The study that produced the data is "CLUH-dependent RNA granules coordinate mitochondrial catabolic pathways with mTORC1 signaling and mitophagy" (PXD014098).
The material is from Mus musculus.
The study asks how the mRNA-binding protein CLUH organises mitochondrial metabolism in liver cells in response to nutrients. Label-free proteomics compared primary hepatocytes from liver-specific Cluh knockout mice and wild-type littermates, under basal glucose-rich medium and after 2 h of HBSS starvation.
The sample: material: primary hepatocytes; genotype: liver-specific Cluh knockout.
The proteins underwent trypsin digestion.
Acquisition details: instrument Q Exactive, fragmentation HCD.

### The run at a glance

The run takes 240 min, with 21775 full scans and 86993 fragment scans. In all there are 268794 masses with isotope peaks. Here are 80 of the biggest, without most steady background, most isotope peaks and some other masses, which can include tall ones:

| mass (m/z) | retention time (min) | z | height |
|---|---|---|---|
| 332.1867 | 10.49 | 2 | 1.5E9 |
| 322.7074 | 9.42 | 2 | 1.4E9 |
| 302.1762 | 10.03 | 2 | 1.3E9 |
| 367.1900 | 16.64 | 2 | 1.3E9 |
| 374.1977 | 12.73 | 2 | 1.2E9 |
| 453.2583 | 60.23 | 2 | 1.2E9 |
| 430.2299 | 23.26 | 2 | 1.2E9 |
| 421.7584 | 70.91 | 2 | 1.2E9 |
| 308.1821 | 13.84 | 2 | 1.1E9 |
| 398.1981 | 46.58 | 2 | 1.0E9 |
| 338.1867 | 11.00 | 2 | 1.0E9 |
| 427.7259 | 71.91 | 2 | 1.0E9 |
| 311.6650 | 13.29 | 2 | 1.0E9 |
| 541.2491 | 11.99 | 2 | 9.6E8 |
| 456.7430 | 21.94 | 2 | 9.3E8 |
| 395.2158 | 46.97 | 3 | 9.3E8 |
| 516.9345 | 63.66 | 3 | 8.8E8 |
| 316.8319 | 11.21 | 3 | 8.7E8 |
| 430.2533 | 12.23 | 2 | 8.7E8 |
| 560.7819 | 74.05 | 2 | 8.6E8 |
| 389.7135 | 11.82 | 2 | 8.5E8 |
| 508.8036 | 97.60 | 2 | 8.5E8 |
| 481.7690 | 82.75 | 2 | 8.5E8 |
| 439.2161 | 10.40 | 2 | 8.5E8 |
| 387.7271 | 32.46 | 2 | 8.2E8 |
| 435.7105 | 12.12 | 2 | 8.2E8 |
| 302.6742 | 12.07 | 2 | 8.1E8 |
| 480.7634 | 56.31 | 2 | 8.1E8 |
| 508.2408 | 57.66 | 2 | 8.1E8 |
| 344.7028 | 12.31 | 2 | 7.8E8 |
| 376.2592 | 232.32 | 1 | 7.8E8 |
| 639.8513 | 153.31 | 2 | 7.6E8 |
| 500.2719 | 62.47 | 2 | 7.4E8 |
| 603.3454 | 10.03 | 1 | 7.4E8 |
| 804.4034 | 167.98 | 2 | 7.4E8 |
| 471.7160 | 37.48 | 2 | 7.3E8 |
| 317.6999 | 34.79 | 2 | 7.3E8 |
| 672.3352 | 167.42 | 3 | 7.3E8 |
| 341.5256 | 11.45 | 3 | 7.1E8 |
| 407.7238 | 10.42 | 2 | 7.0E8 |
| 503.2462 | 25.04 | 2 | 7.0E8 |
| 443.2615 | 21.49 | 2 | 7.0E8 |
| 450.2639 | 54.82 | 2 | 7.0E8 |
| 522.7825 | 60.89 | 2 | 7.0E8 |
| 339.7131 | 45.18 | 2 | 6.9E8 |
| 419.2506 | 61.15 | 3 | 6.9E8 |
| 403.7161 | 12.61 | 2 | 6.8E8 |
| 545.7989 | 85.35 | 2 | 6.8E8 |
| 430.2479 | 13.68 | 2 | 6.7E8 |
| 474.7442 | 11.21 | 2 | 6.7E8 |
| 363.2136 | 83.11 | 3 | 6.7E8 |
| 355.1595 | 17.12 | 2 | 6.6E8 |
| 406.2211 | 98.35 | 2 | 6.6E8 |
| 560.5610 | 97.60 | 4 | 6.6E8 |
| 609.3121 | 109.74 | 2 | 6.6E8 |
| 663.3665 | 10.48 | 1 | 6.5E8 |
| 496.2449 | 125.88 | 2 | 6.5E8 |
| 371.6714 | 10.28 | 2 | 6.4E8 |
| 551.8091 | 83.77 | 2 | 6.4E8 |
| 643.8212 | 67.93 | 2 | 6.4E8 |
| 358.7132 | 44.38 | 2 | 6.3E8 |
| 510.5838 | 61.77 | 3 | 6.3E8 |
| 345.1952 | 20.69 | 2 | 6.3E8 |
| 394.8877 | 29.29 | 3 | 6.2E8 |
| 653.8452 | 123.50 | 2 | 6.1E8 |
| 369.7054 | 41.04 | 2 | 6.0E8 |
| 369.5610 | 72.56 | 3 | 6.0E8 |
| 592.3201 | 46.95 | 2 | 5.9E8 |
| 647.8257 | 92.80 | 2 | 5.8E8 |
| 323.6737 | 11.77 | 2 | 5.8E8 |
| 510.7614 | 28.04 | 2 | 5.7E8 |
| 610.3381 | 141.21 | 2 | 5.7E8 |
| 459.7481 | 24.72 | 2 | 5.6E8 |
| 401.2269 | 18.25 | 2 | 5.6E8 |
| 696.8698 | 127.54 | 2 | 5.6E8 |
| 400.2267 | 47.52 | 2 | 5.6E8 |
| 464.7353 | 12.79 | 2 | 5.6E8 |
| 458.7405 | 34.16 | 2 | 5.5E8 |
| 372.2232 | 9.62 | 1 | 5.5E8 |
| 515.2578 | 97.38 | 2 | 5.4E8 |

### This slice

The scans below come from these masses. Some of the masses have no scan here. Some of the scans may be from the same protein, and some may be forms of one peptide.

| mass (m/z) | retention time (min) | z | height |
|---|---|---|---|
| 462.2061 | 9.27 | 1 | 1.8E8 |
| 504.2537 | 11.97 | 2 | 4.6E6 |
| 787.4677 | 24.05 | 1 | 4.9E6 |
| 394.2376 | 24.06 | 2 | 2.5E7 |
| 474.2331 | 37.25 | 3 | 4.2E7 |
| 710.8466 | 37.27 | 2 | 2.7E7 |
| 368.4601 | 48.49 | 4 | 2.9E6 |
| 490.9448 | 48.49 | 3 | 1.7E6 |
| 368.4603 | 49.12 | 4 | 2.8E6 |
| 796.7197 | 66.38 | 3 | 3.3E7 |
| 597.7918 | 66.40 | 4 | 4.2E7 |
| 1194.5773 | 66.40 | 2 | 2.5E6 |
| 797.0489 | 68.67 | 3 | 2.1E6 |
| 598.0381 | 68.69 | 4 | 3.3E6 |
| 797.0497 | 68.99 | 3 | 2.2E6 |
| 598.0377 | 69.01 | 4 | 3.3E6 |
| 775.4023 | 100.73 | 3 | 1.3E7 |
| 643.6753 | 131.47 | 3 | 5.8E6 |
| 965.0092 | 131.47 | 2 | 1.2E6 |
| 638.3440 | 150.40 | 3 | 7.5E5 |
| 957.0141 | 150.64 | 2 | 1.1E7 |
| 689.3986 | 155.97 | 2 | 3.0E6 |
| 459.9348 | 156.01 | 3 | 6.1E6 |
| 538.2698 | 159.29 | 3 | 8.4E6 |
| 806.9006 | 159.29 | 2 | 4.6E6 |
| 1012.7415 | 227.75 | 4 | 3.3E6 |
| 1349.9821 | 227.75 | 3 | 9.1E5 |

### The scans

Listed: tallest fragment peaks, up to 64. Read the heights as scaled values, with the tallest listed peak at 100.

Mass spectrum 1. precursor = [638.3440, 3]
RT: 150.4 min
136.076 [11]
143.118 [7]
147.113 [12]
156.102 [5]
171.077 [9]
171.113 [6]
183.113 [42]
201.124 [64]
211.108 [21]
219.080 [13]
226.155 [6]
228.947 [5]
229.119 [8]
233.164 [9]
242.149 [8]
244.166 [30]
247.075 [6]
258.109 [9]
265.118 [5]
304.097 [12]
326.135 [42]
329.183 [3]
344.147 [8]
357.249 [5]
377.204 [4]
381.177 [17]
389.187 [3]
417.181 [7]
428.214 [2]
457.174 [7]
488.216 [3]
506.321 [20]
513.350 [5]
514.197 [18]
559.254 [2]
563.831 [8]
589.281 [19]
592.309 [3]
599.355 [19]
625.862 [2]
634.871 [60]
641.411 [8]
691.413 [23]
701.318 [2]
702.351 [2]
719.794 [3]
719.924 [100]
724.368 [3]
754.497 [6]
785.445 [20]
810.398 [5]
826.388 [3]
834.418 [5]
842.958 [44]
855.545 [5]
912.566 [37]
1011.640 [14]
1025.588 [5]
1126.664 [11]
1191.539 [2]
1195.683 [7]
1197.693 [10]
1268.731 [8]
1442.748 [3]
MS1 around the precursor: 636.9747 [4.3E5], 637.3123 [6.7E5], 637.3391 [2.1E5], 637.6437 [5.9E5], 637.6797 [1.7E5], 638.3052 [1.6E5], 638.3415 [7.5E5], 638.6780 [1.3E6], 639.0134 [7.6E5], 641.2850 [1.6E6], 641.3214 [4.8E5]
Sequence: EVDMGLAADVGTLQRLPK, very high
Protein: Delta(3,5)-Delta(2,4)-dienoyl-CoA isomerase, mitochondrial (Ech1, O35459)
Peak labels: 719.924 (y14++); 201.124 (a2); 634.871 (y12++); 842.958 (y16++); 326.135 (b3-H2O); 912.566 (y8); 244.166 (y2); 691.413 (y13++); 211.108 (b2-H2O); 506.321 (y9++); 785.445 (y15++); 599.355 (y11++); 514.197 (b5-H2O); 1011.640 (y9); 219.080 (DM-CO internal); 304.097 (DMG internal); 147.113 (y1); 1126.664 (y10); 1197.693 (y11); 258.109 (AAD internal); 563.831 (y10++); 344.147 (b3); 242.149 (LQ internal); 1268.731 (y12); 229.119 (b2); 641.411 (y5); 143.118 (GL-CO internal); 417.181 (DMGL internal); 457.174 (b4-H2O); 226.155 (y2-H2O); 171.113 (GL internal); 247.075 (DM internal); 754.497 (y6); 513.350 (y4); 357.249 (y3); 855.545 (y7); 625.862 (y12-H2O++)

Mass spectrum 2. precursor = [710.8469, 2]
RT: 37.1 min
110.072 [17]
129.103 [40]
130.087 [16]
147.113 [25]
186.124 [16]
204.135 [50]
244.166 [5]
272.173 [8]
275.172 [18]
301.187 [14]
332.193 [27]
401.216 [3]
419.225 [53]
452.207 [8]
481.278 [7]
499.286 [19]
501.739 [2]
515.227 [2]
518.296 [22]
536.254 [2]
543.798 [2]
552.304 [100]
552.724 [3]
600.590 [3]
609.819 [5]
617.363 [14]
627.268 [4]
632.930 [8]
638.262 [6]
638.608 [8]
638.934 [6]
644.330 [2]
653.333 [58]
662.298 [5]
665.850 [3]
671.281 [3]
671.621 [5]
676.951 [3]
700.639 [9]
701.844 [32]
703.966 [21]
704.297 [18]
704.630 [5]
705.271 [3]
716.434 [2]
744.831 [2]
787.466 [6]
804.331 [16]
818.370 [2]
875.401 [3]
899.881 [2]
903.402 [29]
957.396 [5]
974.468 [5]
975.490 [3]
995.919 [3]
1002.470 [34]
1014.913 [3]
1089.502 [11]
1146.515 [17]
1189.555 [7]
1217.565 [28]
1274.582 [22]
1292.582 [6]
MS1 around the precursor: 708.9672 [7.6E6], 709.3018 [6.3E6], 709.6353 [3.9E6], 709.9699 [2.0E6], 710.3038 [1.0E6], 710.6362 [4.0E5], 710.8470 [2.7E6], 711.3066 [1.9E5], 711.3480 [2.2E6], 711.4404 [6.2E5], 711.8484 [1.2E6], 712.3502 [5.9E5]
Sequence: DSDC[Carbamidomethyl]RAVVVSGAGK, very high
Protein: Delta(3,5)-Delta(2,4)-dienoyl-CoA isomerase, mitochondrial (Ech1, O35459)
Peak labels: 552.304 (y11++); 653.333 (y13++); 419.225 (y5); 204.135 (y2); 129.103 (y1-H2O); 1002.470 (b9); 701.844 (parent-H2O++); 903.402 (b8); 1217.565 (b12); 332.193 (y4); 147.113 (y1); 1274.582 (b13); 518.296 (y6); 275.172 (y3); 1146.515 (b11); 804.331 (b7); 130.087 (y1-NH3); 186.124 (y2-H2O); 617.363 (y7); 1089.502 (b10); 452.207 (b8++); 787.466 (y9); 974.468 (a9); 609.819 (y12++); 401.216 (y5-H2O); 875.401 (a8); 716.434 (y8); 501.739 (b9++); 536.254 (b10-H2O++); 644.330 (y13-H2O++)

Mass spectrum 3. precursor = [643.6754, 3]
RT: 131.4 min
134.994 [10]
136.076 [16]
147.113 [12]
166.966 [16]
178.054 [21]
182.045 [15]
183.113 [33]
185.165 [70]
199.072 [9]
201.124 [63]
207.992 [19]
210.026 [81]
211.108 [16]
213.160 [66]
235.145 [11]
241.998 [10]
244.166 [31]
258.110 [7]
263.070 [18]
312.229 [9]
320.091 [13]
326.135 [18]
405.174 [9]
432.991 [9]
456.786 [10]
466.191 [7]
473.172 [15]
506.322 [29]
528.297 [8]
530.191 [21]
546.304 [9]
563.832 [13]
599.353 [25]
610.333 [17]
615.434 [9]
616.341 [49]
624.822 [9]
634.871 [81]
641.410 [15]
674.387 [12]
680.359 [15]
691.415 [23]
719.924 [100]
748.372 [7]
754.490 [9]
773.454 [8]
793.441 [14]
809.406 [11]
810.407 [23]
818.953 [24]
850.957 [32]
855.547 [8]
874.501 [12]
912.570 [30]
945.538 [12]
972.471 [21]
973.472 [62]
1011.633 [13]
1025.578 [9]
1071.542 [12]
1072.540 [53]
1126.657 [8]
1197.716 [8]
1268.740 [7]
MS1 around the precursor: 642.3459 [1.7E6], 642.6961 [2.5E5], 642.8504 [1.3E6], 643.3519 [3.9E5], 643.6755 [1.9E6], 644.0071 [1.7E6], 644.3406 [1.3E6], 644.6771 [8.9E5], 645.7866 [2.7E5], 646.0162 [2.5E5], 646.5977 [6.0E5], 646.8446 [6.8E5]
Relative to scan 1, the neutral mass is about 15.99 Da heavier. Recurring here: scan 1's y9++, y10, y10++, y11++, y12, y12++, y13++ and y14++. Shifted by that mass, divided by the ion's charge: that scan's y15++ to 793.441, y16++ to 850.957.
Sequence: EVDM[Oxidation]GLAADVGTLQRLPK, very high
Protein: Delta(3,5)-Delta(2,4)-dienoyl-CoA isomerase, mitochondrial (Ech1, O35459)
Peak labels: 719.924 (y14++); 634.871 (y12++); 201.124 (a2); 850.957 (y16++); 244.166 (y2); 912.570 (y8); 506.322 (y9++); 599.353 (y11++); 818.953 (y16-CH4SO++); 691.415 (y13++); 530.191 (b5-H2O); 326.135 (b3-H2O); 263.070 (DM[Oxidation] internal); 211.108 (b2-H2O); 473.172 (b4-H2O); 641.410 (y5); 793.441 (y15++); 563.832 (y10++); 1011.633 (y9); 320.091 (DM[Oxidation]G internal); 147.113 (y1); 456.786 (y8++); 754.490 (y6); 1126.657 (y10); 855.547 (y7); 1268.740 (y12); 258.110 (AAD internal)
Looks chimeric with: VLVYEALDYAK [z=2] - 213.160 (b2); 312.229 (b3); 680.359 (y6); 809.406 (y7); 972.471 (y8); 1071.542 (y9)

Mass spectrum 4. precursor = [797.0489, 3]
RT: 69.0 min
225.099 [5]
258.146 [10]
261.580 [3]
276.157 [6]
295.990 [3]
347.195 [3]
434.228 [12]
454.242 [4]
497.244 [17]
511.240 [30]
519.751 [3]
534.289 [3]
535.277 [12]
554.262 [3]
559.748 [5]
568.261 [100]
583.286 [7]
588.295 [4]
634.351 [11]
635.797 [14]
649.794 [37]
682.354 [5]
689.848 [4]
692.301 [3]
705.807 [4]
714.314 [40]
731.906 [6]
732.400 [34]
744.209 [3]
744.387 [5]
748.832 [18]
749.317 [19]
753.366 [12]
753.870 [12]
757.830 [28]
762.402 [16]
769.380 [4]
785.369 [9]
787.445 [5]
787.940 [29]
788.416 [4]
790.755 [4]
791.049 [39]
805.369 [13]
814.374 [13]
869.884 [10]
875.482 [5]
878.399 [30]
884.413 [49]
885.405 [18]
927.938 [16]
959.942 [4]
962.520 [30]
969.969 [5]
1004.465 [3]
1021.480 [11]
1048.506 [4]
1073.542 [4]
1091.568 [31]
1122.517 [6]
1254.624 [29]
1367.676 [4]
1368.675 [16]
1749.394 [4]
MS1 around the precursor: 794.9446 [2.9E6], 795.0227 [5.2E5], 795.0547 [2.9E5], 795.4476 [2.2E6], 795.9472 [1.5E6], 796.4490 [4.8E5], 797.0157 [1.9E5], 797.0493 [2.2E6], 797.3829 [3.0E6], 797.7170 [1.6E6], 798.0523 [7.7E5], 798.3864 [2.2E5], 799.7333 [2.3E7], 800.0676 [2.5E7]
Sequence: RAPEEVSDHNYESIQVTSAQ[Deamidated]K, very high
Protein: Delta(3,5)-Delta(2,4)-dienoyl-CoA isomerase, mitochondrial (Ech1, O35459)
Peak labels: 568.261 (b10++); 884.413 (b8); 714.314 (b12++); 791.049 (parent-H2O+++); 649.794 (b11++); 1091.568 (y10); 878.399 (b15++); 511.240 (b9++); 962.520 (y9); 1254.624 (y11); 757.830 (b13++); 749.317 (b13-NH3++); 748.832 (b13-H2O++); 762.402 (y7); 927.938 (b16++); 1368.675 (y12); 805.369 (b14-H2O++); 814.374 (b14++); 535.277 (y5); 753.870 (y13++ isotope); 434.228 (y4); 753.366 (y13++); 634.351 (y6); 1021.480 (b9); 869.884 (b15-NH3++); 258.146 (y2-H2O); 583.286 (b5); 276.157 (y2); 559.748 (b10-NH3++); 744.387 (y7-H2O); 875.482 (y8); 682.354 (b6); 1048.506 (b19-H2O++); 959.942 (y17-NH3++); 769.380 (b7); 1073.542 (y10-H2O); 454.242 (b4); 705.807 (b12-NH3++); 347.195 (y3)

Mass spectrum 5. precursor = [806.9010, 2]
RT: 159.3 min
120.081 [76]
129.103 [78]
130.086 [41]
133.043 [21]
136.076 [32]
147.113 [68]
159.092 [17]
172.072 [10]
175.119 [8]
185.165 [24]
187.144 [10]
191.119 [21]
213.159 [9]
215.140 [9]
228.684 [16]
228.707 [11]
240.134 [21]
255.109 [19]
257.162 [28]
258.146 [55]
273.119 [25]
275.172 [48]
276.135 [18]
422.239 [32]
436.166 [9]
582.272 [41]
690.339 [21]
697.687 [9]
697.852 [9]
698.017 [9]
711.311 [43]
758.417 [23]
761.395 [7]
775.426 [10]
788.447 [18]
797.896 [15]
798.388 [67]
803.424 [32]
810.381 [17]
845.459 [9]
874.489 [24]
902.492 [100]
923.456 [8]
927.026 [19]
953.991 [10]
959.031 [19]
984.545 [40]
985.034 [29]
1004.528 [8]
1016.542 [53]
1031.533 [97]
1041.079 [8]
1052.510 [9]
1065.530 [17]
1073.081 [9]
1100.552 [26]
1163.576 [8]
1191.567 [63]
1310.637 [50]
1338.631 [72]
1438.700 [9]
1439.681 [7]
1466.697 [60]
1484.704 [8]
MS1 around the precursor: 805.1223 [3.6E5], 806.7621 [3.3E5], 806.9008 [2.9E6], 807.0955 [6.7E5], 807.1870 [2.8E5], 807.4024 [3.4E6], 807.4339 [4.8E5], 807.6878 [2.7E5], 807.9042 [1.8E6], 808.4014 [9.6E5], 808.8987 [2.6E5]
Sequence: AFWRELVEC[Carbamidomethyl]FQK, very high
Protein: Delta(3,5)-Delta(2,4)-dienoyl-CoA isomerase, mitochondrial (Ech1, O35459)
Peak labels: 902.492 (b7); 1031.533 (b8); 129.103 (y1-H2O); 120.081 (immonium F); 1338.631 (b10); 147.113 (y1); 798.388 (parent-NH3++); 1191.567 (b9); 1466.697 (b11); 258.146 (y2-NH3); 1310.637 (a10); 275.172 (y2); 711.311 (y5); 582.272 (y4); 130.086 (y1-NH3); 422.239 (y3); 803.424 (b6); 257.162 (y2-H2O); 874.489 (a7); 185.165 (LV-CO internal); 133.043 (immonium C(cam)); 690.339 (b5); 191.119 (a2); 276.135 (FQ internal); 810.381 (y6); 159.092 (immonium W); 797.896 (parent-H2O++); 775.426 (a6); 436.166 (C[Carbamidomethyl]FQ internal); 697.852 (y10++); 213.159 (LV internal); 1438.700 (a11); 1052.510 (y8); 1163.576 (a9); 923.456 (y7)

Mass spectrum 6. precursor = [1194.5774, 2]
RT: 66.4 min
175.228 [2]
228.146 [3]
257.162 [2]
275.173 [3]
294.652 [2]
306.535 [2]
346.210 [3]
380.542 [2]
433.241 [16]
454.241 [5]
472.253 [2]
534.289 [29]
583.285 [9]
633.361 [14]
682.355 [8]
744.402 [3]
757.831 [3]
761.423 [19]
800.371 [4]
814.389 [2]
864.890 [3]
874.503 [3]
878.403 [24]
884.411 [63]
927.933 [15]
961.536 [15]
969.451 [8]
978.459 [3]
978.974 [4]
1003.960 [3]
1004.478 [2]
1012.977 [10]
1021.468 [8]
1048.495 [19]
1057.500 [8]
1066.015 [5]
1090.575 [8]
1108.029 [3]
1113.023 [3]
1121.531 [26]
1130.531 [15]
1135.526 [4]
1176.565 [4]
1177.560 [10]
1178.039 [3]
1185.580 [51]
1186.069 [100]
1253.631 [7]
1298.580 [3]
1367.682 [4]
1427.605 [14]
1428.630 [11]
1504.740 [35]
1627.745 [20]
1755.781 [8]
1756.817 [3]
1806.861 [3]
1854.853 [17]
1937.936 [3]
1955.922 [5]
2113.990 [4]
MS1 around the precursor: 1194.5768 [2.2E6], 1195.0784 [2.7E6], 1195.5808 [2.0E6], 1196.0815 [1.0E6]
Against scan 4, this peptide measures about 0.98 Da lighter. Recurring here: scan 4's b4, b5, b6, b8, b9, b13++, b15++ and b16++. Moved by the same mass: that scan's y2 to 275.173, y3 to 346.210, y4 to 433.241, y5 to 534.289, y6 to 633.361.
Sequence: RAPEEVSDHNYESIQVTSAQK, very high
Protein: Delta(3,5)-Delta(2,4)-dienoyl-CoA isomerase, mitochondrial (Ech1, O35459)
Peak labels: 1186.069 (parent-NH3++); 884.411 (b8); 1185.580 (parent-H2O++); 1504.740 (y13); 534.289 (y5); 1121.531 (b20++); 878.403 (b15++); 1627.745 (b14); 1048.495 (b19-H2O++); 761.423 (y7); 1854.853 (b16); 433.241 (y4); 961.536 (y9); 927.933 (b16++); 1427.605 (b12); 633.361 (y6); 1012.977 (b18-H2O++); 583.285 (b5); 1755.781 (b15); 969.451 (b17-H2O++); 1021.468 (b9); 1057.500 (b19++); 1090.575 (y10); 682.355 (b6); 1253.631 (y11); 454.241 (b4); 1955.922 (b17); 1367.682 (y12); 1135.526 (b10); 2113.990 (b19); 228.146 (b2); 346.210 (y3); 978.459 (b17++); 275.173 (y2); 1113.023 (b20-NH3++); 1298.580 (b11); 744.402 (y7-NH3); 874.503 (y8); 1108.029 (y20-NH3++); 757.831 (b13++); 257.162 (y2-H2O)

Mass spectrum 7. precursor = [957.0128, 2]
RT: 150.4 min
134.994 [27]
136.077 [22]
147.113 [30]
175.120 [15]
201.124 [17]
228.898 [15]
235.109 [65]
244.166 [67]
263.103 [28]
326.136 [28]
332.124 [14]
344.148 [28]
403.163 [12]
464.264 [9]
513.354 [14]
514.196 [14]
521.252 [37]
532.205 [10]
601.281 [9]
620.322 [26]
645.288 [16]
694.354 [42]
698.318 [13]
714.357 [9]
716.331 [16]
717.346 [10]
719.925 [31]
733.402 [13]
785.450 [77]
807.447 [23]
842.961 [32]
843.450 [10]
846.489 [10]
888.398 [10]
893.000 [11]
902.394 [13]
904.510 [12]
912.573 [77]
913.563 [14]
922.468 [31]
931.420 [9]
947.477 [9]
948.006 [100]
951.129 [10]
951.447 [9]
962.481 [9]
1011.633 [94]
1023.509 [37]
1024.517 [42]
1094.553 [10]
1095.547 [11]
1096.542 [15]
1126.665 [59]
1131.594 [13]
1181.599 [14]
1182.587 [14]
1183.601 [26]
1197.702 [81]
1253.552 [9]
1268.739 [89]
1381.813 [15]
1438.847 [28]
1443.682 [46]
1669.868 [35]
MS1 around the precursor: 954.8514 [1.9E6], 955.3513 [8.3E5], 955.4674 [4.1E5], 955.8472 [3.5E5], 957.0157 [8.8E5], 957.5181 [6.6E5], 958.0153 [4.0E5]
The same neutral mass as scan 1, at another charge and at about the same time. The peaks in common include that scan's y8, y9, y10, y11, y12, y14++, y15++ and y16++.
Sequence: EVDMGLAADVGTLQRLPK, very high
Protein: Delta(3,5)-Delta(2,4)-dienoyl-CoA isomerase, mitochondrial (Ech1, O35459)
Peak labels: 948.006 (parent-H2O++); 1011.633 (y9); 1268.739 (y12); 1197.702 (y11); 912.573 (y8); 785.450 (y15++); 244.166 (y2); 1126.665 (y10); 1669.868 (b16); 842.961 (y16++); 719.925 (y14++); 147.113 (y1); 344.148 (b3); 1438.847 (y14); 326.136 (b3-H2O); 201.124 (a2); 716.331 (b7); 645.288 (b6); 1381.813 (y13); 514.196 (b5-H2O); 513.354 (y4); 902.394 (b9); 698.318 (b7-H2O); 532.205 (b5)

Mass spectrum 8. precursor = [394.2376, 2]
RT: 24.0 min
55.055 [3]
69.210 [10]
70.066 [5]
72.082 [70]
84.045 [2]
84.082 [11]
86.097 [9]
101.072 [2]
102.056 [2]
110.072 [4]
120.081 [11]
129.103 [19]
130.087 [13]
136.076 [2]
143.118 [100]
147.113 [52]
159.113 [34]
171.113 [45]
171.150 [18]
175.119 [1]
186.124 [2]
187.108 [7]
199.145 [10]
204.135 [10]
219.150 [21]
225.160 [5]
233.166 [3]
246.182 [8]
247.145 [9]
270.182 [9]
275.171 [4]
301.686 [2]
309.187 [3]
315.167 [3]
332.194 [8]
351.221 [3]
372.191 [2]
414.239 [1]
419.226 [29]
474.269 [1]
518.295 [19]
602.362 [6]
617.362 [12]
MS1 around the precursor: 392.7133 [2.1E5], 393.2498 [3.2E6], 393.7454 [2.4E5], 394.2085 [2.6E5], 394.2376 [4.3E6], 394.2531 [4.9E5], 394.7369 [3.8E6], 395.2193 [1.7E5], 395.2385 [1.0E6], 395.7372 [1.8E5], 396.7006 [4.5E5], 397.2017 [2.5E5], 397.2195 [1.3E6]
Relative to scan 2, this peptide measures about 633.22 Da lighter. Shared peaks include that scan's y1, y2, y3, y4, y5, y6 and y7. Moved by the same mass: that scan's b7 to 171.113 (b2 here), b8 to 270.182 (b3 here).
Sequence: AVVVSGAGK, very high
Protein: Delta(3,5)-Delta(2,4)-dienoyl-CoA isomerase, mitochondrial (Ech1, O35459)
Peak labels: 143.118 (a2); 72.082 (immonium V); 147.113 (y1); 171.113 (b2); 419.226 (y5); 518.295 (y6); 129.103 (y1-H2O); 171.150 (VV-CO internal); 130.087 (y1-NH3); 617.362 (y7); 84.082 (immonium K-NH3); 199.145 (VV internal); 204.135 (y2); 270.182 (b3); 332.194 (y4); 187.108 (y2-NH3); 275.171 (y3); 315.167 (y4-NH3); 309.187 (y7++); 186.124 (y2-H2O)

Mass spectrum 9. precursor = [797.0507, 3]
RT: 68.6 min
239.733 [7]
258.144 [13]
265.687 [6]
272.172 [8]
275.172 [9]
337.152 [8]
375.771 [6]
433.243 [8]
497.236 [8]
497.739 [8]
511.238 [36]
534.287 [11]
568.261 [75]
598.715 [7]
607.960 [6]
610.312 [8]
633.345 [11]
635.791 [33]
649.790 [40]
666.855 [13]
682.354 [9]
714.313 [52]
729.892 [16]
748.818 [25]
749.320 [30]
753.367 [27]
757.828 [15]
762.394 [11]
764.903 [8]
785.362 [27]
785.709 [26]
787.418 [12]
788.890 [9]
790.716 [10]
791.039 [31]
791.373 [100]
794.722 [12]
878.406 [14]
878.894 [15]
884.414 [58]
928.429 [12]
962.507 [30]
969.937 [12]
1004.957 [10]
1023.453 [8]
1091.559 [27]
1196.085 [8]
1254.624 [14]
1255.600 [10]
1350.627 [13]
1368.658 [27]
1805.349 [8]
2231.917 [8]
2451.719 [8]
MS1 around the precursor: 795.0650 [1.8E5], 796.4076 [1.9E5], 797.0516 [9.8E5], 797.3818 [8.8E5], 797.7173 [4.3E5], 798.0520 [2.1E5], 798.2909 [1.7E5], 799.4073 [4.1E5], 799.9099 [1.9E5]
Same precursor as scan 4 and at about the same time. A modification may sit on another residue here, which would move the fragments between the two sites. Shared peaks include scan 4's b12++, b13++, y7, y9, y10, y11, y12 and y13++.
Sequence: RAPEEVSDHNYESIQ[Deamidated]VTSAQK, very high
Protein: Delta(3,5)-Delta(2,4)-dienoyl-CoA isomerase, mitochondrial (Ech1, O35459)
Peak labels: 791.373 (parent-NH3+++); 568.261 (b10++); 884.414 (b8); 714.313 (b12++); 649.790 (b11++); 511.238 (b9++); 791.039 (parent-H2O+++); 962.507 (y9); 749.320 (b13-NH3++); 1368.658 (y12); 753.367 (y13++); 1091.559 (y10); 748.818 (b13-H2O++); 878.894 (b15++); 757.828 (b13++); 1254.624 (y11); 258.144 (y2-NH3); 928.429 (b16++); 969.937 (b17-H2O++); 762.394 (y7); 534.287 (y5); 275.172 (y2); 682.354 (b6); 433.243 (y4)

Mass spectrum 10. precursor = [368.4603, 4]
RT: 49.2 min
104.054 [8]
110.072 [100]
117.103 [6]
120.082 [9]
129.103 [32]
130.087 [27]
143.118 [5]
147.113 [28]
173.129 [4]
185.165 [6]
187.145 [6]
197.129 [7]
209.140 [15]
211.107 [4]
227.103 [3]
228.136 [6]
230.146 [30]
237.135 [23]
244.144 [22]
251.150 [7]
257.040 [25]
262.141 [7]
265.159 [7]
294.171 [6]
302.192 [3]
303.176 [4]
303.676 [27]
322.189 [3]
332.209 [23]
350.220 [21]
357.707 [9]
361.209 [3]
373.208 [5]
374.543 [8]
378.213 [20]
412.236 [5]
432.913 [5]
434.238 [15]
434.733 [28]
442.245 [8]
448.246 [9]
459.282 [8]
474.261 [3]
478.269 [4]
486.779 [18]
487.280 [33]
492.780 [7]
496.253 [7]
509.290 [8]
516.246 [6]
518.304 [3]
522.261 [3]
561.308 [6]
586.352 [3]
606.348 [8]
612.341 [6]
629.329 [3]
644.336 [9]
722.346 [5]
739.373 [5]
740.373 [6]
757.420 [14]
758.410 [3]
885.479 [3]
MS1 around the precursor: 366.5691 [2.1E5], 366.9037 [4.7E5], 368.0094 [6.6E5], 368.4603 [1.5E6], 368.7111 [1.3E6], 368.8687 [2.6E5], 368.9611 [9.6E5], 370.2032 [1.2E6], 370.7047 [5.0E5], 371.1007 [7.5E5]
Sequence: HVLHVQLN[Deamidated]RPEK, very high
Protein: Delta(3,5)-Delta(2,4)-dienoyl-CoA isomerase, mitochondrial (Ech1, O35459)
Peak labels: 110.072 (immonium H); 487.280 (b4); 129.103 (y1-H2O); 147.113 (y1); 434.733 (y7-NH3++); 130.087 (y1-NH3); 237.135 (b2); 332.209 (b3-H2O); 244.144 (b4++); 350.220 (b3); 209.140 (a2); 434.238 (y7-H2O++); 757.420 (y6); 357.707 (b6++); 644.336 (y5); 459.282 (a4); 442.245 (b11+++); 374.543 (y9+++); 265.159 (y4++); 492.780 (y8++); 251.150 (LH internal); 228.136 (VQ internal); 561.308 (y9++); 373.208 (y3); 412.236 (y10+++); 885.479 (y7); 227.103 (PE internal); 586.352 (b5)

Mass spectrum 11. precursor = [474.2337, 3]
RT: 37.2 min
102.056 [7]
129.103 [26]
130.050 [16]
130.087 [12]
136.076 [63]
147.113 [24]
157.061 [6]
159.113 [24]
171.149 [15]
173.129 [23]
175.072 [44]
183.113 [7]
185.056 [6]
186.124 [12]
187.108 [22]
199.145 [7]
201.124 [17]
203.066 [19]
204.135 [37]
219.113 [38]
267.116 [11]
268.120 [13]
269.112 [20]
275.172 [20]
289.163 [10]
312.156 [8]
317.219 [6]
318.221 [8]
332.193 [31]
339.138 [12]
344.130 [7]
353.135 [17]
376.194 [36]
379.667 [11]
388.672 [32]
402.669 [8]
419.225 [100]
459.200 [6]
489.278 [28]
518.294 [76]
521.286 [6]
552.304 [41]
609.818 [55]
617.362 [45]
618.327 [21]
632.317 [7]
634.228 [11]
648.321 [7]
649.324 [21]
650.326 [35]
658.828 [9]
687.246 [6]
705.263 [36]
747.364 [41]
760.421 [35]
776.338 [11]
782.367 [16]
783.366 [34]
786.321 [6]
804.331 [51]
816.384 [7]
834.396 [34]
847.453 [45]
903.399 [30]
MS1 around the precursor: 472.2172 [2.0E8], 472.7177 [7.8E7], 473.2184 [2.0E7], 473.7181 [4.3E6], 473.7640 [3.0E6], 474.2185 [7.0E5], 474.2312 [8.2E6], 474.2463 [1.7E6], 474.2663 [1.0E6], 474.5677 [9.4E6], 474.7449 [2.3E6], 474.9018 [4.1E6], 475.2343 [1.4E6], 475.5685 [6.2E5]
Same neutral mass as scan 2, in a different charge state and at about the same time. Shared peaks include scan 2's y2, y3, y4, y5, y6, y7, y11++ and y12++.
Sequence: DSDC[Carbamidomethyl]RAVVVSGAGK, very high
Protein: Delta(3,5)-Delta(2,4)-dienoyl-CoA isomerase, mitochondrial (Ech1, O35459)
Peak labels: 419.225 (y5); 518.294 (y6); 609.818 (y12++); 804.331 (b7); 617.362 (y7); 175.072 (a2); 552.304 (y11++); 204.135 (y2); 705.263 (b6); 332.193 (y4); 903.399 (b8); 129.103 (y1-H2O); 147.113 (y1); 187.108 (y2-NH3); 275.172 (y3); 203.066 (b2); 353.135 (b6++); 171.149 (VV-CO internal); 130.087 (y1-NH3); 186.124 (y2-H2O); 776.338 (a7); 634.228 (b5); 402.669 (b7++); 344.130 (b6-H2O++); 199.145 (VV internal); 786.321 (b7-H2O); 185.056 (b2-H2O); 687.246 (b6-H2O)
Looks chimeric with: LSEELSGGR [z=2] - 201.124 (b2); 289.163 (y3); 376.194 (y4); 489.278 (y5); 747.364 (y7); 834.396 (y8)

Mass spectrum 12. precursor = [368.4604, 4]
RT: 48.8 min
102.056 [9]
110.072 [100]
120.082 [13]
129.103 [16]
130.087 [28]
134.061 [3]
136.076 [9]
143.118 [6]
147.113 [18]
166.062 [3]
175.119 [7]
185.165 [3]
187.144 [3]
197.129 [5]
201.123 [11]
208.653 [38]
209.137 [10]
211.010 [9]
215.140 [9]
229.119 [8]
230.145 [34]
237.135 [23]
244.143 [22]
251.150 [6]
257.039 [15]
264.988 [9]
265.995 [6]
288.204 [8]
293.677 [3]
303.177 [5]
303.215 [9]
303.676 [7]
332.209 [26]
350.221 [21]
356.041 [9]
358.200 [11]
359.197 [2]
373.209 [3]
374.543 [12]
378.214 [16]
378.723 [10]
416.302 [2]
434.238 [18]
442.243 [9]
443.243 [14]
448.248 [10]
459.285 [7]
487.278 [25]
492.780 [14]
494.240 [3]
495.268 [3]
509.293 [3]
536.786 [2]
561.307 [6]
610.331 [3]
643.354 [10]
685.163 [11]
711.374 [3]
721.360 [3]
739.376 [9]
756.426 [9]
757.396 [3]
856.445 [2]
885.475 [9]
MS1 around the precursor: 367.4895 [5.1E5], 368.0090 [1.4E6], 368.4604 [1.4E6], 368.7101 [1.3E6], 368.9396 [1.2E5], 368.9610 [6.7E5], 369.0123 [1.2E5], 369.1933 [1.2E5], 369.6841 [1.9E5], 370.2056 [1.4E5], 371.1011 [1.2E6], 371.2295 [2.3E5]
The same precursor as scan 10 and at about the same time. A modification may sit on another residue here, which would move the fragments between the two sites. The peaks in common include scan 10's b4++, b11+++, y1, y3, y7, y8++, y9++ and y9+++.
Sequence: HVLHVQ[Deamidated]LNRPEK, very high
Protein: Delta(3,5)-Delta(2,4)-dienoyl-CoA isomerase, mitochondrial (Ech1, O35459)
Peak labels: 110.072 (immonium H); 130.087 (y1-NH3); 332.209 (b3-H2O); 487.278 (b4); 237.135 (b2); 244.143 (b4++); 350.221 (b3); 147.113 (y1); 434.238 (y7-H2O++); 129.103 (y1-H2O); 492.780 (y8++); 443.243 (y7++); 374.543 (y9+++); 358.200 (b6++); 201.123 (VQ[Deamidated]-CO internal); 643.354 (y5); 378.723 (y6++); 209.137 (a2); 442.243 (b11+++); 885.475 (y7); 102.056 (immonium E); 229.119 (VQ[Deamidated] internal); 459.285 (a4); 251.150 (LH internal); 561.307 (y9++); 373.209 (y3); 293.677 (b5++)

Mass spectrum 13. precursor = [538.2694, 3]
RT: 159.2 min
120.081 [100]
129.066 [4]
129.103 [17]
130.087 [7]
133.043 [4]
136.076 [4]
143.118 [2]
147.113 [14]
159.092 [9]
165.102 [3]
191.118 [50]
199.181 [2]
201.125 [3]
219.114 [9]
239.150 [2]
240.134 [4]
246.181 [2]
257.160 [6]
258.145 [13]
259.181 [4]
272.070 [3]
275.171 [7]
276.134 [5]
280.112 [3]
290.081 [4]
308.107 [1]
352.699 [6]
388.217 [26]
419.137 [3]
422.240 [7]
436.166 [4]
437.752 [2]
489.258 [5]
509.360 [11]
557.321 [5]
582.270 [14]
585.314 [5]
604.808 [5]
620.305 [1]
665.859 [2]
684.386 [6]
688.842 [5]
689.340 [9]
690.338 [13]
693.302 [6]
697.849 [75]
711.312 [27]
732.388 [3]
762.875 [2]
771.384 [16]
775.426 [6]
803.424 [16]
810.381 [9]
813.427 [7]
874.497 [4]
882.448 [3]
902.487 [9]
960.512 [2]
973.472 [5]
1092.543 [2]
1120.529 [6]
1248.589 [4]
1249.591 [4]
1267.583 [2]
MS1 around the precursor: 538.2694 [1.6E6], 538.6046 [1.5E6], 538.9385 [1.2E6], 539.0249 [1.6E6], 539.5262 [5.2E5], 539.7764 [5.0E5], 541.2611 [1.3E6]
The same neutral mass as scan 5, at another charge and at about the same time. The peaks in common include scan 5's b7, y1, y2, y3, y4, y5, y6 and y10++.
Sequence: AFWRELVEC[Carbamidomethyl]FQK, very high
Protein: Delta(3,5)-Delta(2,4)-dienoyl-CoA isomerase, mitochondrial (Ech1, O35459)
Peak labels: 120.081 (immonium F); 697.849 (y10++); 191.118 (a2); 711.312 (y5); 129.103 (y1-H2O); 803.424 (b6); 771.384 (y11++); 147.113 (y1); 582.270 (y4); 690.338 (b5); 258.145 (y2-NH3); 689.340 (y10-NH3++); 159.092 (immonium W); 810.381 (y6); 902.487 (b7); 219.114 (b2); 422.240 (y3); 130.087 (y1-NH3); 275.171 (y2); 693.302 (y5-H2O); 775.426 (a6); 257.160 (y2-H2O); 604.808 (y9++); 585.314 (WREL internal); 276.134 (FQ internal); 688.842 (y10-H2O++); 133.043 (immonium C(cam)); 290.081 (EC[Carbamidomethyl] internal); 874.497 (a7); 436.166 (C[Carbamidomethyl]FQ internal); 280.112 (C[Carbamidomethyl]F-CO internal); 272.070 (EC[Carbamidomethyl]-H2O internal); 762.875 (y11-NH3++); 308.107 (C[Carbamidomethyl]F internal)

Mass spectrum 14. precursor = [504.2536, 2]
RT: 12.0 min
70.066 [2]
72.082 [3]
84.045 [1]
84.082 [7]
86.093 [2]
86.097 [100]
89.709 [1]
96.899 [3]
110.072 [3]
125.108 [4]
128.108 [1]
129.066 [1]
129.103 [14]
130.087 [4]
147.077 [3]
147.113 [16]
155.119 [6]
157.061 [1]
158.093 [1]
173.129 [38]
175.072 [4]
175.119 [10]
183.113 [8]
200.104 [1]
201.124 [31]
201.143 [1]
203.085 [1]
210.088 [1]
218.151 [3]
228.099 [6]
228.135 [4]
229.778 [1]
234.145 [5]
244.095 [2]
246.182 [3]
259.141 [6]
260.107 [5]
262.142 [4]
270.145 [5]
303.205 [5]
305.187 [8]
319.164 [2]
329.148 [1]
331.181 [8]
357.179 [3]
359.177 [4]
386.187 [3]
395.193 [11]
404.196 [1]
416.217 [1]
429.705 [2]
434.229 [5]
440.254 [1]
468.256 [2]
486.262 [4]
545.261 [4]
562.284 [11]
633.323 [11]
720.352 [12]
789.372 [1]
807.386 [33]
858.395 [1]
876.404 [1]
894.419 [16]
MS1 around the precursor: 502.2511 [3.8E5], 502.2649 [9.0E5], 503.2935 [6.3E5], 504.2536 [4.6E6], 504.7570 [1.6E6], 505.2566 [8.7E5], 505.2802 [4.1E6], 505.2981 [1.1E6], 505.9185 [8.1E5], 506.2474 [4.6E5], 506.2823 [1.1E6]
Sequence: LSSSAQEASK, very high
Protein: Delta(3,5)-Delta(2,4)-dienoyl-CoA isomerase, mitochondrial (Ech1, O35459)
Peak labels: 86.097 (immonium L/I); 173.129 (a2); 807.386 (y8); 201.124 (b2); 147.113 (y1); 894.419 (y9); 129.103 (y1-H2O); 720.352 (y7); 633.323 (y6); 395.193 (y8-H2O++); 562.284 (y5); 183.113 (b2-H2O); 84.082 (immonium K-NH3); 234.145 (y2); 270.145 (b3-H2O); 434.229 (y4); 545.261 (y5-NH3); 175.072 (SS internal); 130.087 (y1-NH3); 357.179 (b4-H2O); 147.077 (SS-CO internal); 84.045 (immonium E-H2O); 157.061 (SS-H2O internal); 200.104 (AQ internal); 789.372 (y8-H2O); 329.148 (AQE internal); 876.404 (y9-H2O); 416.217 (y4-H2O); 404.196 (y8++)

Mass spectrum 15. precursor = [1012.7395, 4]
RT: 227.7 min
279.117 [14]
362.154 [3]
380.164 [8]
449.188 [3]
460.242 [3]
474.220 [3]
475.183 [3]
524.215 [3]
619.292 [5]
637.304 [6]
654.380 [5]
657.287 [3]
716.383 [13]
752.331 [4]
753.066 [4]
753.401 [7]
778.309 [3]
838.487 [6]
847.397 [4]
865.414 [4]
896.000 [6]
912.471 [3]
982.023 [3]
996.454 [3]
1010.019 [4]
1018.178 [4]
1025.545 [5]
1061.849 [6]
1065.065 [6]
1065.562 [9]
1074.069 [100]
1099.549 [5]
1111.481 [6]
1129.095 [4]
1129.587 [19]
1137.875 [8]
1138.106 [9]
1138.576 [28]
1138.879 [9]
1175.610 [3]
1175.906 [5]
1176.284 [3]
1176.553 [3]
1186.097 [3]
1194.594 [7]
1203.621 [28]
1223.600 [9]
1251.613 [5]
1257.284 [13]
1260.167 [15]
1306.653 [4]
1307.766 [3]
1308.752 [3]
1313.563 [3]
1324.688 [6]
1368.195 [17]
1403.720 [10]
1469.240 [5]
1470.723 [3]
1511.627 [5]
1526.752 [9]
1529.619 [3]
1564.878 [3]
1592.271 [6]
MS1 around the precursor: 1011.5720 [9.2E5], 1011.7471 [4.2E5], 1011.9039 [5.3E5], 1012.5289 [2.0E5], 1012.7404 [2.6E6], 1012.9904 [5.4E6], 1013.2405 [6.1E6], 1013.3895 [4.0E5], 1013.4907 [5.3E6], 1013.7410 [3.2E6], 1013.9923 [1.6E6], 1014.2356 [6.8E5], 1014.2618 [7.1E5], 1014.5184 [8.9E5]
Sequence: MFTSGIDLMDMASELMQPSGDDAARIAWYLRDLISK, very high
Protein: Delta(3,5)-Delta(2,4)-dienoyl-CoA isomerase, mitochondrial (Ech1, O35459)
Peak labels: 1074.069 (y19++); 1203.621 (y21++); 1129.587 (y20-NH3++); 1368.195 (y24++); 1260.167 (y22++); 279.117 (b2); 716.383 (y19+++); 1257.284 (y34+++); 1403.720 (y25++); 1138.106 (y20++); 1526.752 (y27++); 1223.600 (y33+++); 1065.562 (y19-NH3++); 1137.875 (y30+++); 380.164 (b3); 1194.594 (y32+++); 1324.688 (y23++); 838.487 (y14++); 1061.849 (y28+++); 896.000 (y15++); 1065.065 (y19-H2O++); 1111.481 (b10); 1592.271 (y28++); 637.304 (b6); 1469.240 (y26++); 1025.545 (y18++); 1511.627 (b14-H2O); 619.292 (b6-H2O); 1099.549 (y29+++); 1018.178 (y27+++); 1129.095 (y20-H2O++); 865.414 (b8); 752.331 (b7); 847.397 (b8-H2O); 1529.619 (b14); 982.023 (y17++); 475.183 (DLMD internal); 362.154 (b3-H2O); 996.454 (b9); 449.188 (b4-H2O); 912.471 (y24+++); 524.215 (b5); 1313.563 (b12)

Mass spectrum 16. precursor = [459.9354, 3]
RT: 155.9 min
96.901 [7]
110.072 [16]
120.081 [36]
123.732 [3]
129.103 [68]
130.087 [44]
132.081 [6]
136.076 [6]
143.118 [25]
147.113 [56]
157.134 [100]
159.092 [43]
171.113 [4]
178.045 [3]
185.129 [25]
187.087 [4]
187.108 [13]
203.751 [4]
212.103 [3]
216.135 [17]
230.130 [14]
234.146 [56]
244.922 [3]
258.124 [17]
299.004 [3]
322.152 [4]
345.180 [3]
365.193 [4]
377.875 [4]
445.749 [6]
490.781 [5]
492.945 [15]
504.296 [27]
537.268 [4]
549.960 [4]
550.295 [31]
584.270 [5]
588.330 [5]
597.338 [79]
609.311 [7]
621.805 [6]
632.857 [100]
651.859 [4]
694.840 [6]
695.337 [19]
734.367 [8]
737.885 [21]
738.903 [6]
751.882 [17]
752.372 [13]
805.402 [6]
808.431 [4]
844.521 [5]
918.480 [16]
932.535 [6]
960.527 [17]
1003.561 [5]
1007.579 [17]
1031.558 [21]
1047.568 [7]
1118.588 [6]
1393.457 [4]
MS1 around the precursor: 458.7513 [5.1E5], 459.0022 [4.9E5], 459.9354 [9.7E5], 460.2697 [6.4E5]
Sequence: IAWYLRDLISK, very high
Protein: Delta(3,5)-Delta(2,4)-dienoyl-CoA isomerase, mitochondrial (Ech1, O35459)
Peak labels: 157.134 (a2); 632.857 (y10++); 597.338 (y9++); 129.103 (y1-H2O); 234.146 (y2); 147.113 (y1); 130.087 (y1-NH3); 159.092 (immonium W); 504.296 (y8++); 185.129 (b2); 1031.558 (b8); 258.124 (AW internal); 1007.579 (y8); 216.135 (y2-H2O); 918.480 (b7); 230.130 (AW-CO internal); 136.076 (immonium Y); 844.521 (y7); 588.330 (y9-H2O++)

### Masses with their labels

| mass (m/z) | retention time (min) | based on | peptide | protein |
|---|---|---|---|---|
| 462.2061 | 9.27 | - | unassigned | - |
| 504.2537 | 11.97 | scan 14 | LSSSAQEASK | Ech1 |
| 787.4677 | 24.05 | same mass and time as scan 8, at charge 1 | AVVVSGAGK | Ech1 |
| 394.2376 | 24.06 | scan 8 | AVVVSGAGK | Ech1 |
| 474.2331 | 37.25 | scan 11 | DSDC[Carbamidomethyl]RAVVVSGAGK | Ech1 |
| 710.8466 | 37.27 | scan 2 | DSDC[Carbamidomethyl]RAVVVSGAGK | Ech1 |
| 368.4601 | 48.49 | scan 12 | HVLHVQ[Deamidated]LNRPEK | Ech1 |
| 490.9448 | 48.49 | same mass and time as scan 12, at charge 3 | HVLHVQ[Deamidated]LNRPEK | Ech1 |
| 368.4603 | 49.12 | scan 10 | HVLHVQLN[Deamidated]RPEK | Ech1 |
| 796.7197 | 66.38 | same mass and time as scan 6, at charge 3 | RAPEEVSDHNYESIQVTSAQK | Ech1 |
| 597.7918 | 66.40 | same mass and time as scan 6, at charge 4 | RAPEEVSDHNYESIQVTSAQK | Ech1 |
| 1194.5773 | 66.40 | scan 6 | RAPEEVSDHNYESIQVTSAQK | Ech1 |
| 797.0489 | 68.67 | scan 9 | RAPEEVSDHNYESIQ[Deamidated]VTSAQK | Ech1 |
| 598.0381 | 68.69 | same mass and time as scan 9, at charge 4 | RAPEEVSDHNYESIQ[Deamidated]VTSAQK | Ech1 |
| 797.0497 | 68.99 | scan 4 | RAPEEVSDHNYESIQVTSAQ[Deamidated]K | Ech1 |
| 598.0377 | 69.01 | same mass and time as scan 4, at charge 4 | RAPEEVSDHNYESIQVTSAQ[Deamidated]K | Ech1 |
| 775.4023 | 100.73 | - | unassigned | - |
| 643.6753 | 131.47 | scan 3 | EVDM[Oxidation]GLAADVGTLQRLPK | Ech1 |
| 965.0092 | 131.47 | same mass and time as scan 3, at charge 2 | EVDM[Oxidation]GLAADVGTLQRLPK | Ech1 |
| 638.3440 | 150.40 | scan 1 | EVDMGLAADVGTLQRLPK | Ech1 |
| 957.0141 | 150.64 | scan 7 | EVDMGLAADVGTLQRLPK | Ech1 |
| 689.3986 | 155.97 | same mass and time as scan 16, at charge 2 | IAWYLRDLISK | Ech1 |
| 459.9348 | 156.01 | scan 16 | IAWYLRDLISK | Ech1 |
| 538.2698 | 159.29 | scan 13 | AFWRELVEC[Carbamidomethyl]FQK | Ech1 |
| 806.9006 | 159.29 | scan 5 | AFWRELVEC[Carbamidomethyl]FQK | Ech1 |
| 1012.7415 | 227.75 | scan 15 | MFTSGIDLMDMASELMQPSGDDAARIAWYLRDLISK | Ech1 |
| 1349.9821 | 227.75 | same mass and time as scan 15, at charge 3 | MFTSGIDLMDMASELMQPSGDDAARIAWYLRDLISK | Ech1 |

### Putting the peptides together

- Scans 1, 2, 3, 4, 5, 6, 7, 8, 9, 10, 11, 12, 13, 14, 15 and 16: 9 peptides of Delta(3,5)-Delta(2,4)-dienoyl-CoA isomerase, mitochondrial (Ech1, O35459). These scans cover residues 34-76, 83-94, 98-147 and 196-213 of its 327 residues.